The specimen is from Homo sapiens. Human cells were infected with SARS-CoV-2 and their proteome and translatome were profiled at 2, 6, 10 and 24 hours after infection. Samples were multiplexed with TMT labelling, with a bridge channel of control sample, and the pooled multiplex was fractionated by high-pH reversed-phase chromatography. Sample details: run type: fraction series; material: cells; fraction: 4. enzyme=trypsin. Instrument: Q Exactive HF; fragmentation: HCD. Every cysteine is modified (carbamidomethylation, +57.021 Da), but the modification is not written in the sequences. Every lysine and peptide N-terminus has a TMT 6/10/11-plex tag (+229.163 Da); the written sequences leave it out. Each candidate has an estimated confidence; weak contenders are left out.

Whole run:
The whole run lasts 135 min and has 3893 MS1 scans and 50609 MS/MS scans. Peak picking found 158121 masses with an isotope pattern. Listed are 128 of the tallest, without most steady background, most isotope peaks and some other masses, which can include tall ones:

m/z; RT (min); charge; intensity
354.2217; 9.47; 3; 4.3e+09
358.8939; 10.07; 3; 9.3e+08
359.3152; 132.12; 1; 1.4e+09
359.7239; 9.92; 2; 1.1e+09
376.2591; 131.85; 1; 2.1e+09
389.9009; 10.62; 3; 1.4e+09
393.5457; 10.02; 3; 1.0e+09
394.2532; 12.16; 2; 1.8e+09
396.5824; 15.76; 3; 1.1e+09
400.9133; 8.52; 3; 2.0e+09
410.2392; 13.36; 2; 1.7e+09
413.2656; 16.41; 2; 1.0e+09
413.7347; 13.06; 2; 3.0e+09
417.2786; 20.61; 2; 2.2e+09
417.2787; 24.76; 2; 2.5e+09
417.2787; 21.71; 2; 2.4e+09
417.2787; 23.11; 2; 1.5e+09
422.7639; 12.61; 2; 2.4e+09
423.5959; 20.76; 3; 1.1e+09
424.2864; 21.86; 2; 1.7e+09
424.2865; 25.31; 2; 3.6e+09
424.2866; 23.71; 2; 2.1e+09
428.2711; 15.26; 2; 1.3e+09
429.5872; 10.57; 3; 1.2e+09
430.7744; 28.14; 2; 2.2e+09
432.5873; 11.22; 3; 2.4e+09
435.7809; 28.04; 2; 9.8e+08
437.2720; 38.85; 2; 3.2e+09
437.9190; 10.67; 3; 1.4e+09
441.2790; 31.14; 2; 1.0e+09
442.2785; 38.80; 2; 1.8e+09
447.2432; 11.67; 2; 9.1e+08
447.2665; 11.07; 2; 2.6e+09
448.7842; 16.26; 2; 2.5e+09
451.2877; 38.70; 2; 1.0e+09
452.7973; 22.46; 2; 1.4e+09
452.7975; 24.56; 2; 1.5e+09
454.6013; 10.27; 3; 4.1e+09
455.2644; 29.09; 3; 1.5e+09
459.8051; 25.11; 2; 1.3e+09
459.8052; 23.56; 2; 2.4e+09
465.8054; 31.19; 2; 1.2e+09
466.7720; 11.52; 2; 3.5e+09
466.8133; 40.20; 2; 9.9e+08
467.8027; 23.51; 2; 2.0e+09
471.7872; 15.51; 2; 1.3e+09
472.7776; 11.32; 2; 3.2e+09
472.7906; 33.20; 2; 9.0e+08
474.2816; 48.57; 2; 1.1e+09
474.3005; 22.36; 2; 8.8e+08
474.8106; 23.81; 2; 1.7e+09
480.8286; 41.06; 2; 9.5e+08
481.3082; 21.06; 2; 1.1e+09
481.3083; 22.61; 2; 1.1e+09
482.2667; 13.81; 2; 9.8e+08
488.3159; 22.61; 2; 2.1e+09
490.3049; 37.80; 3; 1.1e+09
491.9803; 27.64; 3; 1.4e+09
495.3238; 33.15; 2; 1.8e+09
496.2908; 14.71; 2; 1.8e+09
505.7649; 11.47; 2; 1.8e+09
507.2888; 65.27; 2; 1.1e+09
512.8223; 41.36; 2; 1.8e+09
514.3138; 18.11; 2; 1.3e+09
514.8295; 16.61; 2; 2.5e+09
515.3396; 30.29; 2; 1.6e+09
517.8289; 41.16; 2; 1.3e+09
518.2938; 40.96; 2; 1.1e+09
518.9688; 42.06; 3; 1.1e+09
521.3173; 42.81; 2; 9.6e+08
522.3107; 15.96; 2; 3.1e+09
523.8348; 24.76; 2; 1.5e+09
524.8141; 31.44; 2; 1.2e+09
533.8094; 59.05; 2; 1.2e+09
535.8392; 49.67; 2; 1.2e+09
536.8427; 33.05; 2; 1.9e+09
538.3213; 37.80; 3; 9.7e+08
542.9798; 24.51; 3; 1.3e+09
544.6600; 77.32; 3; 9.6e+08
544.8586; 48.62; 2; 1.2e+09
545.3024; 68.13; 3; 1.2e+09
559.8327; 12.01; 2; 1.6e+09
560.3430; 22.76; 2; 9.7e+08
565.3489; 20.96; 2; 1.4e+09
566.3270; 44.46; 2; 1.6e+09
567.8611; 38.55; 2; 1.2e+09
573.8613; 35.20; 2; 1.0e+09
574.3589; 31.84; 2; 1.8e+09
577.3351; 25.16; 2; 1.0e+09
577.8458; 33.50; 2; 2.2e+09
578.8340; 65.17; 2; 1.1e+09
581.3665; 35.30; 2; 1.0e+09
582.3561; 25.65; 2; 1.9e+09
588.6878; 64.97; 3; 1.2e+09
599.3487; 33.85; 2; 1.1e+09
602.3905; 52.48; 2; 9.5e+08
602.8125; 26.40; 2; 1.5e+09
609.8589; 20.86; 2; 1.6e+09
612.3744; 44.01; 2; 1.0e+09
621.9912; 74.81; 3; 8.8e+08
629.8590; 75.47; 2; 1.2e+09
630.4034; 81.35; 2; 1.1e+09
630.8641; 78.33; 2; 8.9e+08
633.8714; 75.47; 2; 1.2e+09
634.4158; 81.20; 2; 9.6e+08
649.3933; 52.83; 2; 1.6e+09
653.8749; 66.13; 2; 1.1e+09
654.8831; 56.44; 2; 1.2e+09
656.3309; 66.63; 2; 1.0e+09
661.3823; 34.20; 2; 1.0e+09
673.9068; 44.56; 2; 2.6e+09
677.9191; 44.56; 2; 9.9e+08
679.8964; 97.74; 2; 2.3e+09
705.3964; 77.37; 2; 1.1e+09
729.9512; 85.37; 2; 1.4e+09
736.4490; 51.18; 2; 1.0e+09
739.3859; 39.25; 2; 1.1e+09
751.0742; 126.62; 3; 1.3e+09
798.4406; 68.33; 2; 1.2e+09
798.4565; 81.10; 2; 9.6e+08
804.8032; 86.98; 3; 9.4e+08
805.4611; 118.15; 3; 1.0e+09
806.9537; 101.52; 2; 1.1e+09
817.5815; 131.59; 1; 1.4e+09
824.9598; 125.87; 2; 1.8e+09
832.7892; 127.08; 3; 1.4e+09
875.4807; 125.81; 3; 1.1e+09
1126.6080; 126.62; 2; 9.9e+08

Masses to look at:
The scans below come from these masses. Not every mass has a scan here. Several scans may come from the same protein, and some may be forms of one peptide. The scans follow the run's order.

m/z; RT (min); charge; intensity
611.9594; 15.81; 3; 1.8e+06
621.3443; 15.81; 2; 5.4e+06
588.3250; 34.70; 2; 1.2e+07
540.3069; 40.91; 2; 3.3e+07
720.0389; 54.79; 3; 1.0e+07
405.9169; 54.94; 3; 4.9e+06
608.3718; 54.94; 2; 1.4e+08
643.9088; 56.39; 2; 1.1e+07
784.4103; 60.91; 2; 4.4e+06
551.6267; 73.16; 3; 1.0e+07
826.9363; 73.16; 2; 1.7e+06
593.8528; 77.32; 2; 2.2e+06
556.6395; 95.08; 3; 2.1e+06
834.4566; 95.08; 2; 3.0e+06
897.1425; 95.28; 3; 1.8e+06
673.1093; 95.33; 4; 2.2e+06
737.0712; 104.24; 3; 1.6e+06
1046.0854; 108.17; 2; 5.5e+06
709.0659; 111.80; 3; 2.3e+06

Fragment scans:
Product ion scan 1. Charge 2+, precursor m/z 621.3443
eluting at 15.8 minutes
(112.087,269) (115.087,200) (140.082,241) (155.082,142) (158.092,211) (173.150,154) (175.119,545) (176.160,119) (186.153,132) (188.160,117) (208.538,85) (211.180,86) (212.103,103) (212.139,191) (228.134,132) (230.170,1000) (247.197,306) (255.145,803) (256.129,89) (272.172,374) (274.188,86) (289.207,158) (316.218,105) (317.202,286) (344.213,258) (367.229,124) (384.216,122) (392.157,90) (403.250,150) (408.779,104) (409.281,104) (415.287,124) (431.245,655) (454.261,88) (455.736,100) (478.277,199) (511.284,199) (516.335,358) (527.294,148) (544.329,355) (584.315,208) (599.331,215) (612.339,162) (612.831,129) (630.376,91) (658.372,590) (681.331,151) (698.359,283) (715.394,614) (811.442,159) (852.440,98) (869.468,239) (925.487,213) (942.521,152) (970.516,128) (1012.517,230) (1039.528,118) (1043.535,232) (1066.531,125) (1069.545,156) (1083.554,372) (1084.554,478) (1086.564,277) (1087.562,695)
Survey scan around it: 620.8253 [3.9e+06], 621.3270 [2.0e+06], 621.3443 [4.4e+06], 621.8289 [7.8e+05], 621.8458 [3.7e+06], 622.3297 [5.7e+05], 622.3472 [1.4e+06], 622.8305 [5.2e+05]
Peaks accounted for: none
Leading candidate: unidentified

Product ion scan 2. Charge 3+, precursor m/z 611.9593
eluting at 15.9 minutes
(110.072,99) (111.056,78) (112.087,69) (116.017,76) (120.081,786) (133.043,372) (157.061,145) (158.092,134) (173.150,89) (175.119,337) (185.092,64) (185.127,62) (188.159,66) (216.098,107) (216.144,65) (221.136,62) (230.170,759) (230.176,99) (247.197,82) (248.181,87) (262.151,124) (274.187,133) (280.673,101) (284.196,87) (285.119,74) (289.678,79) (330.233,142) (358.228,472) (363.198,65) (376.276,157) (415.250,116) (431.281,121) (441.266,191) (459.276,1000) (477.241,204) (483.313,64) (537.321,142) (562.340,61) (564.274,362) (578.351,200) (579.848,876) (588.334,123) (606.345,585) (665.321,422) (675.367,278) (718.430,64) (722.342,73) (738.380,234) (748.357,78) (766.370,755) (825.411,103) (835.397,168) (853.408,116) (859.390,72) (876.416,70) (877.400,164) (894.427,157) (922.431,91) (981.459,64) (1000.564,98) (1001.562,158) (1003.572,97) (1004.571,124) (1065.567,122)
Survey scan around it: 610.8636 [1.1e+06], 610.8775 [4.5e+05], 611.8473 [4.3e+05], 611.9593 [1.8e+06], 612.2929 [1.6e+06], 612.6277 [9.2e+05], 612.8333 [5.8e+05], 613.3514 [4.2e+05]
Peaks accounted for: Imm-R-NH3 (112.087), Imm-F (120.081), Imm-C(cam) (133.043), y1-NH3 (158.092), y1 (175.119), internal SQ (216.098), cleaved tag (230.170), y2 (262.151), a1 (330.233), b1 (358.228), y3 (363.198), a2 (431.281), b2-H2O (441.266), b2 (459.276), y4 (477.241), y5 (564.274), a3 (578.351), b3-H2O (588.334), b3 (606.345), y6 (665.321), a4 (738.380), b4 (766.370), a5 (825.411), b5-H2O (835.397), b5 (853.408), y8-H2O (876.416), y8-NH3 (877.400), y8 (894.427), b6-H2O (922.431), y9 (981.459)
Leading candidate: QTFCSSQTTSNTSR (high)
Source protein: DNA-directed RNA polymerase III subunit RPC5 (POLR3E, Q9NVU0)

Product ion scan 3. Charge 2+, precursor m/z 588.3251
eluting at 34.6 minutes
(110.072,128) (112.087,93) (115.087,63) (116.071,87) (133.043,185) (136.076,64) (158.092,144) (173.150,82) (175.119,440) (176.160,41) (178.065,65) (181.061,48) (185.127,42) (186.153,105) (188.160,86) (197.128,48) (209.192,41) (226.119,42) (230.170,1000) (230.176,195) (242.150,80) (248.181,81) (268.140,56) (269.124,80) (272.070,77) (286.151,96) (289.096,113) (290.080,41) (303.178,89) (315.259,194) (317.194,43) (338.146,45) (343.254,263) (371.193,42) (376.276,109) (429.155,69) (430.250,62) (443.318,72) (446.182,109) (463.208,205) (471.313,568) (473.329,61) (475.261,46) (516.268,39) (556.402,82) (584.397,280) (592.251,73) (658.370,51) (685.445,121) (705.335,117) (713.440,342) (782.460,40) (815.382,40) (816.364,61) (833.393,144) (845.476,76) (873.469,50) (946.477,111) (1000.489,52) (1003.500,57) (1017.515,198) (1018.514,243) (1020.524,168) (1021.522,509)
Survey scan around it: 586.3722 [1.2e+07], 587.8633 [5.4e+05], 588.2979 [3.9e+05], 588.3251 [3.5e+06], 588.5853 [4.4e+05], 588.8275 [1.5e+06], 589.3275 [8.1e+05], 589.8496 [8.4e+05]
Peaks accounted for: Imm-R-NH3 (112.087), Imm-C(cam) (133.043), y1-NH3 (158.092), y1 (175.119), cleaved tag (230.170), y2-NH3 (286.151), y2 (303.178), a1 (315.259), b1 (343.254), internal QLE (371.193), a2 (443.318), y3-NH3 (446.182), y3 (463.208), b2 (471.313), a3 (556.402), b3 (584.397), y4 (592.251), a4 (685.445), y5 (705.335), b4 (713.440), y6-H2O (815.382), y6-NH3 (816.364), y6 (833.393), a5 (845.476), b5 (873.469)
Leading candidate: LQLECQR (high)
Source protein: Scaffold attachment factor B2 (SAFB2, Q14151)

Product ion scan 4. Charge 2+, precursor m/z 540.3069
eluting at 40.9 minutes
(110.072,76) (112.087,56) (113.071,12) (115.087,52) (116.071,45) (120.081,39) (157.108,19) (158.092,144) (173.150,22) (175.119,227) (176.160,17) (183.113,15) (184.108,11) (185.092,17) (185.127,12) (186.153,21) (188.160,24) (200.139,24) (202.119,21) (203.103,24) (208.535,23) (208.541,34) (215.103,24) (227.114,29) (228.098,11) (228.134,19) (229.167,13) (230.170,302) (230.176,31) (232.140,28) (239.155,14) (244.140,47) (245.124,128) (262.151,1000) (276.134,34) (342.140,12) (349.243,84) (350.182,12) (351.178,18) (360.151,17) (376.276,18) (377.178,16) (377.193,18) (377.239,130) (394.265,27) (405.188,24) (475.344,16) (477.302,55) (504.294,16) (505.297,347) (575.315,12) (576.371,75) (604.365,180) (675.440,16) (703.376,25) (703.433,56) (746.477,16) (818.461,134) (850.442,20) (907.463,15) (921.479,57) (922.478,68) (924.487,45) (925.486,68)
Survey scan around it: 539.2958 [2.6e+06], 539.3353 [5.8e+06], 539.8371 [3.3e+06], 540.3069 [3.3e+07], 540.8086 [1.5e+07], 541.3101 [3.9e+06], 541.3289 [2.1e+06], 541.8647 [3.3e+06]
Peaks accounted for: Imm-R-NH3 (112.087), Imm-F (120.081), y1-H2O (157.108), y1-NH3 (158.092), y1 (175.119), internal QV-CO (200.139), internal VD (215.103), internal QV (228.134), cleaved tag (230.170), y2-H2O (244.140), y2-NH3 (245.124), y2 (262.151), a1 (349.243), y3-NH3 (360.151), y3 (377.178), b1 (377.239), a2 (477.302), b2 (505.297), y5 (575.315), a3 (576.371), b3 (604.365), a4 (675.440), y6 (703.376), b4 (703.433), b5 (818.461)
Leading candidate: FQVVDSR (high)
Source protein: 3-mercaptopyruvate sulfurtransferase (MPST, P25325)

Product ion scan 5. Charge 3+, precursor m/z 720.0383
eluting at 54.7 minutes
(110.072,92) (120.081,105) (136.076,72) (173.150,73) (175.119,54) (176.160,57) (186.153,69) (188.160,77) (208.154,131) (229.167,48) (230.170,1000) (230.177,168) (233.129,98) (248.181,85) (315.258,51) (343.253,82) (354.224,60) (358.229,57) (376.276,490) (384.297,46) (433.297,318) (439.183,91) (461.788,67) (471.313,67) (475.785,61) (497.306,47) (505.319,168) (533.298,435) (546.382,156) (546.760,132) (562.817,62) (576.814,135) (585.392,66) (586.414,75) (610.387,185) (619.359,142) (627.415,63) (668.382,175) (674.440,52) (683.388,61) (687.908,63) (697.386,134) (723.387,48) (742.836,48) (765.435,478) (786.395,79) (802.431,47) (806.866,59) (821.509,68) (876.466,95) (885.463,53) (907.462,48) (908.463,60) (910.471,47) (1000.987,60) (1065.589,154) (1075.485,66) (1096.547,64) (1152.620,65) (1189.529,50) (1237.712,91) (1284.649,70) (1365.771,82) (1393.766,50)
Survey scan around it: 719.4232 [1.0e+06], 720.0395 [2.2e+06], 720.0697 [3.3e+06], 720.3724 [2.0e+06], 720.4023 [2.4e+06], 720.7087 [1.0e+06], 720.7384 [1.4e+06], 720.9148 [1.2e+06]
Peaks accounted for: Imm-F (120.081), cleaved tag (230.170), b1 (358.229), y1 (376.276), y2 (433.297), y3 (546.382), b8 2+ (546.760), y4 (674.440), b11 2+ (742.836), b12 2+ (806.866), y5 (821.509), b8-NH3 (1075.485), b9-NH3 (1189.529)
Leading candidate: QSSSSRDDNMFQIGK (high)
Source protein: Activated RNA polymerase II transcriptional coactivator p15 (SUB1, P53999)

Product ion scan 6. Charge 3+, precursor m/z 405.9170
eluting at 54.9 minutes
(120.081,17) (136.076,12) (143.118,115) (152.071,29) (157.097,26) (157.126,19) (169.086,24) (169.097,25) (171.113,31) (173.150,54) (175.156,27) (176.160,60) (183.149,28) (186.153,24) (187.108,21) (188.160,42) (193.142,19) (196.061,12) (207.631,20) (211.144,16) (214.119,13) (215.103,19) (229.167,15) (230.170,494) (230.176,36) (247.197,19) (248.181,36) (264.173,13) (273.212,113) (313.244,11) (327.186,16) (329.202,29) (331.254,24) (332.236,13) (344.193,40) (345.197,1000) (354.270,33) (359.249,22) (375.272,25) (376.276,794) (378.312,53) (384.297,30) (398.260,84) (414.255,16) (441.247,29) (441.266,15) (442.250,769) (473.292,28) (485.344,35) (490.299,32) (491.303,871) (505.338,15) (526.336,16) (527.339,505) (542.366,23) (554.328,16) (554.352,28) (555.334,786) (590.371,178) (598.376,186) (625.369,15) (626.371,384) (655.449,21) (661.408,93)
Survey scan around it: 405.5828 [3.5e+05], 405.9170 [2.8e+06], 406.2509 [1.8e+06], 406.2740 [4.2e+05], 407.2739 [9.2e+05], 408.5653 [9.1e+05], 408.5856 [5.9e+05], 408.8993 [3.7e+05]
Peaks accounted for: internal AV-CO (143.118), internal AV (171.113), internal PL-CO (183.149), internal VD-CO (187.108), internal PL (211.144), internal VD (215.103), cleaved tag (230.170), b1 (345.197), y1-NH3 (359.249), y1 (376.276), a2 (414.255), b2 (442.250), y2-H2O (473.292), y2 (491.303), a3 (527.339), b3 (555.334), y3 (590.371), a4 (598.376), b4 (626.371), y4 (661.408)
Leading candidate: DPLAVDK (high)
Source protein: Protein S100-A10 (S100A10, P60903)

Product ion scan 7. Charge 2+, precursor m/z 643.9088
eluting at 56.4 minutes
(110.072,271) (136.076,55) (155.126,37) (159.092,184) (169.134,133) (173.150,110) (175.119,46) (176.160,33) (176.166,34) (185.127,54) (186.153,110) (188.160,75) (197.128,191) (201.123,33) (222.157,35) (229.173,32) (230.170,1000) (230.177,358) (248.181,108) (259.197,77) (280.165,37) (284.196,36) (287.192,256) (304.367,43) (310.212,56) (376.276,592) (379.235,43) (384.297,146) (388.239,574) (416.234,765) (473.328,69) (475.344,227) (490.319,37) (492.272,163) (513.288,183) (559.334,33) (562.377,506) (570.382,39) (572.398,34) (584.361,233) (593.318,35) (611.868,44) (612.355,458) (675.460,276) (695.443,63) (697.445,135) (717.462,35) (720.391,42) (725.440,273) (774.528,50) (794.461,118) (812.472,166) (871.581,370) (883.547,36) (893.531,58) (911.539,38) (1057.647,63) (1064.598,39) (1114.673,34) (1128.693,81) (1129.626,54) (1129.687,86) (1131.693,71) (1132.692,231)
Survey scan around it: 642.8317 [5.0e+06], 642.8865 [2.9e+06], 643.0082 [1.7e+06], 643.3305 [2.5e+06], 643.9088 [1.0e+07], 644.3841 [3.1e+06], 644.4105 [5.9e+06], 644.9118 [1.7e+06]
Peaks accounted for: internal PV-CO (169.134), internal PV (197.128), internal IS (201.123), cleaved tag (230.170), a1 (259.197), b1 (287.192), internal PVI (310.212), y1 (376.276), a2 (388.239), b2 (416.234), y2 (475.344), b3 (513.288), y3 (562.377), a4 (584.361), b4 (612.355), y4 (675.460), a5 (697.445), b5 (725.440), y5 (774.528), b6-H2O (794.461), b6 (812.472), y6 (871.581), a7 (883.547), b7-H2O (893.531), b7 (911.539)
Leading candidate: GEPVISVK (high)
Source protein: Scaffold attachment factor B2 (SAFB2, Q14151)

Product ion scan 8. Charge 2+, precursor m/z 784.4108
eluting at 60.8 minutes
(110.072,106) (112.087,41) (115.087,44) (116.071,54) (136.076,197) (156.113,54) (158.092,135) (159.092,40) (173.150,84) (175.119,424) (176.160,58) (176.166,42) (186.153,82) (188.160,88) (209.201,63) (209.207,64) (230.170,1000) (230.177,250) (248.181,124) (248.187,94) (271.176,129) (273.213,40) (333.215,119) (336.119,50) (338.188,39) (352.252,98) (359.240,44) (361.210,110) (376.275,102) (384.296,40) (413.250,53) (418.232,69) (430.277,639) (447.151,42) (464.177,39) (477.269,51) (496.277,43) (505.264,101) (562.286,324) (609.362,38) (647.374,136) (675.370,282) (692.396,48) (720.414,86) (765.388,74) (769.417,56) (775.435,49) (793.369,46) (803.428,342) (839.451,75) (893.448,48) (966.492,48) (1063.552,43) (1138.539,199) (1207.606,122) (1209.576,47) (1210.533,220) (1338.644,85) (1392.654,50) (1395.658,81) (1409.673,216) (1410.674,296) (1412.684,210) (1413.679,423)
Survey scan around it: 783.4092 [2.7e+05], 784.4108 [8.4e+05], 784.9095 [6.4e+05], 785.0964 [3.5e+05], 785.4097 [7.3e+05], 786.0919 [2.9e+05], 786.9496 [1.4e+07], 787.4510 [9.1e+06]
Peaks accounted for: Imm-R-NH3 (112.087), Imm-Y (136.076), y1-NH3 (158.092), y1 (175.119), cleaved tag (230.170), y2-NH3 (271.176), a1 (333.215), internal YGD (336.119), y3 (359.240), b1 (361.210), y4-NH3 (413.250), b2 (418.232), y4 (430.277), internal QYGD (464.177), a3 (477.269), b3 (505.264), b4 (562.286), a5 (647.374), b5 (675.370), y7 (765.388), a6 (775.435), b6 (803.428), y8 (893.448), b7 (966.492), y10 (1063.552), b9 (1138.539), y12 (1207.606), b10 (1209.576)
Leading candidate: MGSGIQYGDAALR (high)
Source protein: Ras-related protein Rab-4A (RAB4A, P20338)

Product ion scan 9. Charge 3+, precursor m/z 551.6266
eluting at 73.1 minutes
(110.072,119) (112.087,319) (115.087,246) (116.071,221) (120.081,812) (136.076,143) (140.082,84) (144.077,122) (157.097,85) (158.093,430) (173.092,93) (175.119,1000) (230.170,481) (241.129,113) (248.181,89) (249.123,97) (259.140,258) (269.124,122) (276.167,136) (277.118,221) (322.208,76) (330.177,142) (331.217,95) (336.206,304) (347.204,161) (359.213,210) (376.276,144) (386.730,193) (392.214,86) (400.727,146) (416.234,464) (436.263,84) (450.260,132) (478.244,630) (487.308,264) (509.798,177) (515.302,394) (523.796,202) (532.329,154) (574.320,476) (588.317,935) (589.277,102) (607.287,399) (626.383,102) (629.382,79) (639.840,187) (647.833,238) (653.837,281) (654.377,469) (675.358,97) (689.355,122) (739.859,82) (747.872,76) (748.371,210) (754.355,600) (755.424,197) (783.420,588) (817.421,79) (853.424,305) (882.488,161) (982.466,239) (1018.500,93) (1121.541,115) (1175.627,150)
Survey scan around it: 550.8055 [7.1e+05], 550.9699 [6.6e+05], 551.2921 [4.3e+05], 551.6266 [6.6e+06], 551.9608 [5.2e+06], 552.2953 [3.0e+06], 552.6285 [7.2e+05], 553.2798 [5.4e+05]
Peaks accounted for: Imm-R-NH3 (112.087), Imm-F (120.081), internal GV (157.097), y1-NH3 (158.093), internal AT (173.092), y1 (175.119), cleaved tag (230.170), internal FE-CO (249.123), y2-NH3 (259.140), y2 (276.167), internal FE (277.118), y3-NH3 (330.177), a1 (331.217), b4 2+ (336.206), y3 (347.204), b1 (359.213), b5-NH3 2+ (392.214), b5 2+ (400.727), b2 (416.234), b6 2+ (450.260), y4 (478.244), a3 (487.308), b3 (515.302), b7 2+ (523.796), b8 2+ (588.317), y5-H2O (589.277), y5 (607.287), y11 2+ (647.833), b9 2+ (653.837), b4-NH3 (654.377), b10 2+ (689.355), y6 (754.355), b5-NH3 (783.420), y7 (853.424), b6-NH3 (882.488), y8 (982.466), y9-NH3 (1121.541), b8 (1175.627)
Leading candidate: EGVREVFEMATR (high)
Source protein: Rho-related GTP-binding protein RhoC (RHOC, P08134)

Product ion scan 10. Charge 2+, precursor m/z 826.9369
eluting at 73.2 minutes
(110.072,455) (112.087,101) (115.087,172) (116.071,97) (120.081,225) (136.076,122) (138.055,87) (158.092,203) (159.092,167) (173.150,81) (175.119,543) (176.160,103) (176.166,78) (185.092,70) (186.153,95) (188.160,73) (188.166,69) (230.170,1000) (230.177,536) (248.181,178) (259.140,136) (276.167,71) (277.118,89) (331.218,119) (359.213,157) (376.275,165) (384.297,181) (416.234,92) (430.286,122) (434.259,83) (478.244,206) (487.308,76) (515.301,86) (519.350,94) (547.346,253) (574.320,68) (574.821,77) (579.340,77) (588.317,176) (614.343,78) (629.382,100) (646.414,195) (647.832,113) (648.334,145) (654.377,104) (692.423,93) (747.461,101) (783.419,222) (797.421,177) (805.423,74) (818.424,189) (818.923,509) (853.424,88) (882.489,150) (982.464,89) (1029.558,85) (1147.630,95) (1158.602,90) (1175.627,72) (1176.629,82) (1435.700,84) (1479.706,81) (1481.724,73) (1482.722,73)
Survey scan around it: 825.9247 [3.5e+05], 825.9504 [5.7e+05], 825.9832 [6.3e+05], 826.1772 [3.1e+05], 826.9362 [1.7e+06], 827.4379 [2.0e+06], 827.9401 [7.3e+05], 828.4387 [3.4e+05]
Same neutral mass as scan 9, at another charge and at about the same time. Shared peaks include that scan's b8, b8 2+, y1, y2, y4, y7, y8 and y11 2+.
Peaks accounted for: Imm-R-NH3 (112.087), Imm-F (120.081), y1-NH3 (158.092), y1 (175.119), cleaved tag (230.170), y2-NH3 (259.140), y2 (276.167), a1 (331.218), b1 (359.213), b2 (416.234), y4 (478.244), a3 (487.308), b3 (515.301), b8 2+ (588.317), y11 2+ (647.832), y11 2+ 13C (648.334), b4-NH3 (654.377), b5-NH3 (783.419), precursor-NH3 2+ (818.424), y7 (853.424), b6-NH3 (882.489), y8 (982.464), b7-NH3 (1029.558), a8 (1147.630), b8-NH3 (1158.602), b8 (1175.627), b8 13C (1176.629)
Leading candidate: EGVREVFEMATR (high)
Source protein: Rho-related GTP-binding protein RhoC (RHOC, P08134)

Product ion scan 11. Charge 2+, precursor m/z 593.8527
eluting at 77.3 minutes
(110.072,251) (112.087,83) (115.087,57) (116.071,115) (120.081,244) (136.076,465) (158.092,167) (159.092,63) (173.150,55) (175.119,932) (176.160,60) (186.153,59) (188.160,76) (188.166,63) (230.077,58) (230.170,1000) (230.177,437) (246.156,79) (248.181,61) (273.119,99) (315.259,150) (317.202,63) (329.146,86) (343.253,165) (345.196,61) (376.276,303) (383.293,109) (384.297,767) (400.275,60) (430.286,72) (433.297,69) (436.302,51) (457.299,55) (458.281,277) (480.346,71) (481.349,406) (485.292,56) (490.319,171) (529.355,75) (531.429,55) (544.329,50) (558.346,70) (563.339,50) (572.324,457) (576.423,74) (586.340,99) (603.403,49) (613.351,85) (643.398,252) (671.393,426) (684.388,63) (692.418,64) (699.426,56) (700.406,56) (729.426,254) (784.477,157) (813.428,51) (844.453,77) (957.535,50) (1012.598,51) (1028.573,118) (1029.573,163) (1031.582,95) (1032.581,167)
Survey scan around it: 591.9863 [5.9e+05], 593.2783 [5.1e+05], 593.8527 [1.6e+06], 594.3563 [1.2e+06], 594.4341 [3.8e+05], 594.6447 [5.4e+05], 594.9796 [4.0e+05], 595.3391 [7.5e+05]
Peaks accounted for: Imm-R-NH3 (112.087), y1-NH3 (158.092), y1 (175.119), cleaved tag (230.170), y2-NH3 (273.119), a1 (315.259), internal DNV (329.146), b1 (343.253), a2 (430.286), b2 (458.281), a3 (544.329), b3 (572.324), a4 (643.398), b4 (671.393), y6 (729.426), b5 (784.477), y7 (844.453)
Leading candidate: LDNVLLDR (high)
Source protein: Protein kinase C delta type (PRKCD, Q05655)

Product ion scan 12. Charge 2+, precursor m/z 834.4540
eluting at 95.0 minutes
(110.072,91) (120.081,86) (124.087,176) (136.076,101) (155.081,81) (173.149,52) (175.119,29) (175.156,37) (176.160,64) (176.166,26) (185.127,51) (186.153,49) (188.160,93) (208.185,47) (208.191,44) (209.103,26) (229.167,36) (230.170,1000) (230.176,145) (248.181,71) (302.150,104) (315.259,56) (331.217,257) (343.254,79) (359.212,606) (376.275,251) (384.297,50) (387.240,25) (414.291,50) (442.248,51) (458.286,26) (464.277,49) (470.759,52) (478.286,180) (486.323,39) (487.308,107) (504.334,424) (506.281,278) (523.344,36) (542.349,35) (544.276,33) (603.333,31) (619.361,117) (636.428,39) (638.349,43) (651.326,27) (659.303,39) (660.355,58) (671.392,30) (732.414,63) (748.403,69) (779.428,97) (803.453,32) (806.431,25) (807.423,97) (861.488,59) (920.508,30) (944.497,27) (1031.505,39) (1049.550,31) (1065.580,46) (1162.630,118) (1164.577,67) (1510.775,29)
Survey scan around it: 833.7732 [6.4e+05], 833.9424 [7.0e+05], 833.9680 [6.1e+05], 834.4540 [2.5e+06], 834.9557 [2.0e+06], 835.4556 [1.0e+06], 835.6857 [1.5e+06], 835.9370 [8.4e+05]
Peaks accounted for: Imm-F (120.081), internal PG (155.081), cleaved tag (230.170), internal FPG (302.150), a1 (331.217), b1 (359.212), y1 (376.275), a2 (478.286), y2-H2O (486.323), y2-NH3 (487.308), y2 (504.334), b2 (506.281), internal PGFLE (544.276), b3 (603.333), y3 (619.361), internal PGFLEN[Deamidated] (659.303), b4 (660.355), y4 (748.403), a5 (779.428), b5 (807.423), y5 (861.488), b6 (920.508), b7 (1049.550), y7 (1065.580), y8 (1162.630), b8 (1164.577)
Leading candidate: EFPGFLEN[Deamidated]QK (high)
Source protein: Protein S100-A10 (S100A10, P60903)

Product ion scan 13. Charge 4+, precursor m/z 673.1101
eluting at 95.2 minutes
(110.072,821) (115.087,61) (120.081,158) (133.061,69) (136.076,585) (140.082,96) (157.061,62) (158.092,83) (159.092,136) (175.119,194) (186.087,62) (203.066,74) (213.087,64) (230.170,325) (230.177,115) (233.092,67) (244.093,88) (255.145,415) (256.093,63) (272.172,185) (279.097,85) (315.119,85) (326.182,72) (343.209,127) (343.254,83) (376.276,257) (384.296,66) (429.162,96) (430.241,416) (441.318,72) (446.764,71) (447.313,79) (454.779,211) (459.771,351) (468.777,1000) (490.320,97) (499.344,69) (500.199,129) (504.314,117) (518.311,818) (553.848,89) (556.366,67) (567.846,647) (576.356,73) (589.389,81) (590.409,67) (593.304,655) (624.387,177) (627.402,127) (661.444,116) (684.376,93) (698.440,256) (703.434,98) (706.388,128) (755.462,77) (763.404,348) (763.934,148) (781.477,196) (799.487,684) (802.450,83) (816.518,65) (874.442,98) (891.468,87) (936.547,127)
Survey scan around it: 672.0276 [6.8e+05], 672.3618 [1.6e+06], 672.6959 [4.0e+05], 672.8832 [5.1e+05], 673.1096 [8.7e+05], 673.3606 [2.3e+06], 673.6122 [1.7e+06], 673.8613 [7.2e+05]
Peaks accounted for: Imm-H (110.072), Imm-Y (136.076), y1-NH3 (158.092), y1 (175.119), internal QG (186.087), internal SD (203.066), cleaved tag (230.170), internal DQ (244.093), y2-NH3 (255.145), y2 (272.172), internal YD (279.097), y3-NH3 (326.182), y3 (343.209), b1 (343.254), y4 (430.241), b8-H2O 2+ (459.771), b8 2+ (468.777), b3 (499.344), b9 2+ (518.311), b4 (556.366), b10 2+ (567.846), y5 (593.304), b11 2+ (624.387), b5 (627.402), b6 (698.440), y6 (706.388), y7 (763.404), b7-H2O (781.477), b7 (799.487), y8-NH3 (874.442), y8 (891.468), b8 (936.547)
Leading candidate: LGVGAATHVVIYDASDQGLYSAPR (high)
Source protein: 3-mercaptopyruvate sulfurtransferase (MPST, P25325)

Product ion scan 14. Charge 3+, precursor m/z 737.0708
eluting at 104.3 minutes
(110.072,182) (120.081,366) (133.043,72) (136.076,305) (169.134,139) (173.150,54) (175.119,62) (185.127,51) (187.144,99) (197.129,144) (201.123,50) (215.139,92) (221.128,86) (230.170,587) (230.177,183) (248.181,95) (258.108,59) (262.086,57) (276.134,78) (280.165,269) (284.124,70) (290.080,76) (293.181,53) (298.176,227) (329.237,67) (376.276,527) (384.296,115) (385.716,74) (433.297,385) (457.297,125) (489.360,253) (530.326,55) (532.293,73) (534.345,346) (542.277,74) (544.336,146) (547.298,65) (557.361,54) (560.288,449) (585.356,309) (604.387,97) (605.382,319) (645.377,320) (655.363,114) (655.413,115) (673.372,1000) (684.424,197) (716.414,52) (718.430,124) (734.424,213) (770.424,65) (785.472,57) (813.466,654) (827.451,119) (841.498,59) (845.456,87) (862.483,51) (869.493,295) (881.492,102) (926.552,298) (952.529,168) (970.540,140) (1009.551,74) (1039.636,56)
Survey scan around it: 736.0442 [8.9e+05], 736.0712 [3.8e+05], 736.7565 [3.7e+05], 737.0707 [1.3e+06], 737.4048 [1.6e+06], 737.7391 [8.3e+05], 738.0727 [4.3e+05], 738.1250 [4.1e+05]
Peaks accounted for: Imm-C(cam) (133.043), Imm-Y (136.076), cleaved tag (230.170), b1 (329.237), y1 (376.276), b2 (457.297), y2 (489.360), a3 (557.361), b3 (585.356), y3 (604.387), b4 (684.424), y4 (718.430), a5 (785.472), b5 (813.466), y5 (881.492), b6 (926.552), b7 (1039.636)
Leading candidate: VQQVELICEYNDLK (high)
Source protein: Putative E3 ubiquitin-protein ligase UBR7 (UBR7, Q8N806)

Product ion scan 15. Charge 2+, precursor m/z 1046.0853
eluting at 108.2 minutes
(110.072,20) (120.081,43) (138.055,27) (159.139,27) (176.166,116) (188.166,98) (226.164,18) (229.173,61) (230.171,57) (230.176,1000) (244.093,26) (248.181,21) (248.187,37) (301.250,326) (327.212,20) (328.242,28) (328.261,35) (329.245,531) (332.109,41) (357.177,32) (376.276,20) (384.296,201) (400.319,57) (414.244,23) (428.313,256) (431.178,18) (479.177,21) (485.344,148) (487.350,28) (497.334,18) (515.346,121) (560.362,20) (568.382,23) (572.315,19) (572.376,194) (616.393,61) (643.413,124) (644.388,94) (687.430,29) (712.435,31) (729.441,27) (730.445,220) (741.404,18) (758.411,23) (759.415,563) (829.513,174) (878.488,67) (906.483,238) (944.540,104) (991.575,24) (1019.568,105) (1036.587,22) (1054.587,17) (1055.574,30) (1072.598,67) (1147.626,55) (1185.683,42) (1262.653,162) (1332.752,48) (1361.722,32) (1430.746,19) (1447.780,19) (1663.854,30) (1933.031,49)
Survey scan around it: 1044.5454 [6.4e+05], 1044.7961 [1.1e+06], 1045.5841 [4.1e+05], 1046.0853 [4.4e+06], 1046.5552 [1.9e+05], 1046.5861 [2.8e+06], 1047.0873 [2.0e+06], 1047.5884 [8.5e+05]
Peaks accounted for: none
Leading candidate: no confident match

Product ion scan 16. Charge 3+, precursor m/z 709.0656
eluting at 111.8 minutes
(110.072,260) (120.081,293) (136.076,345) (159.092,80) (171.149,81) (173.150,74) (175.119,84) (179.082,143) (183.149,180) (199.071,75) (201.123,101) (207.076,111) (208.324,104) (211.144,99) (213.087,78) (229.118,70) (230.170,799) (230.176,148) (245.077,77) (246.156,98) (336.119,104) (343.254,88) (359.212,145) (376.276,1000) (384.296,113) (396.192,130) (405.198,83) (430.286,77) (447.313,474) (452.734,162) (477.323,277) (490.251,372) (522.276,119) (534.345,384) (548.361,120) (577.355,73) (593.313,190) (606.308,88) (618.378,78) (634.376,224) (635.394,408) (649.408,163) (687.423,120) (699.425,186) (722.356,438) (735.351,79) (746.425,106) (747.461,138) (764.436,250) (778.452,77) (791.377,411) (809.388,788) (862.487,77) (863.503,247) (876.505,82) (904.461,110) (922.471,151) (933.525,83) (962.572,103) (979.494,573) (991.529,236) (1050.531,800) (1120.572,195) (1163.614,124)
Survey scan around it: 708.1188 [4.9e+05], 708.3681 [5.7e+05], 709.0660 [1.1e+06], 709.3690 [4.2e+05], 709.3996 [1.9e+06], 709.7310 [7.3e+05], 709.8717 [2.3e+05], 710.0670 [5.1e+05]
Peaks accounted for: Imm-Y (136.076), internal SI (201.123), internal VE (229.118), cleaved tag (230.170), b1 (359.212), y1 (376.276), y2-NH3 (430.286), y2 (447.313), b2 (522.276), y3 (534.345), b3 (593.313), y4 (635.394), b4 (722.356), y5-H2O (746.425), y5 (764.436), b5-H2O (791.377), b5 (809.388), y6 (863.503), b6-H2O (904.461), b6 (922.471), y7 (962.572), b7 (979.494), b8 (1050.531), b9 (1163.614)
Leading candidate: EYAESIGAIVVETSAK (high)
Source protein: Ras-related protein Rab-31 (RAB31, Q13636)

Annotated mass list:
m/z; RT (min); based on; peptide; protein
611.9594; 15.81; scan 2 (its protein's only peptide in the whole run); QTFCSSQTTSNTSR; POLR3E (rests on one peptide)
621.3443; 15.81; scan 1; unknown; -
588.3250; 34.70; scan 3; LQLECQR; SAFB2
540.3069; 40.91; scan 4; FQVVDSR; MPST
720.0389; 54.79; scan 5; QSSSSRDDNMFQIGK; SUB1
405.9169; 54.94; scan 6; DPLAVDK; S100A10
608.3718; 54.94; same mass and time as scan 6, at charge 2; DPLAVDK; S100A10
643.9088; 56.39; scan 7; GEPVISVK; SAFB2
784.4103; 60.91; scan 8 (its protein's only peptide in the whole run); MGSGIQYGDAALR; RAB4A (rests on one peptide)
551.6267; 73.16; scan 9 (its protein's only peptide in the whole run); EGVREVFEMATR; RHOC (rests on one peptide)
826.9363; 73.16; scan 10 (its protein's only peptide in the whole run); EGVREVFEMATR; RHOC (rests on one peptide)
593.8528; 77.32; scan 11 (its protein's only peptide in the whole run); LDNVLLDR; PRKCD (rests on one peptide)
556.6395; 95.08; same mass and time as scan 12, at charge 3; EFPGFLEN[Deamidated]QK; S100A10
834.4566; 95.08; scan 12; EFPGFLEN[Deamidated]QK; S100A10
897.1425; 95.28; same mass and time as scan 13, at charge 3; LGVGAATHVVIYDASDQGLYSAPR; MPST
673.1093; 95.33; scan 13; LGVGAATHVVIYDASDQGLYSAPR; MPST
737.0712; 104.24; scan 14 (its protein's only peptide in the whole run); VQQVELICEYNDLK; UBR7 (rests on one peptide)
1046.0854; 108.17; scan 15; unknown; -
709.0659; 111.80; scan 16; EYAESIGAIVVETSAK; RAB31

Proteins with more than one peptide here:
- Scans 3 and 7: 2 peptides of Scaffold attachment factor B2 (SAFB2, Q14151). These scans cover residues 579-586 and 668-674 of its 953 residues.
- Scans 4 and 13: 2 peptides of 3-mercaptopyruvate sulfurtransferase (MPST, P25325). These scans cover residues 89-112 and 178-184 of its 297 residues.
- Scans 6 and 12: 2 peptides of Protein S100-A10 (S100A10, P60903). These scans cover residues 38-54 of its 97 residues.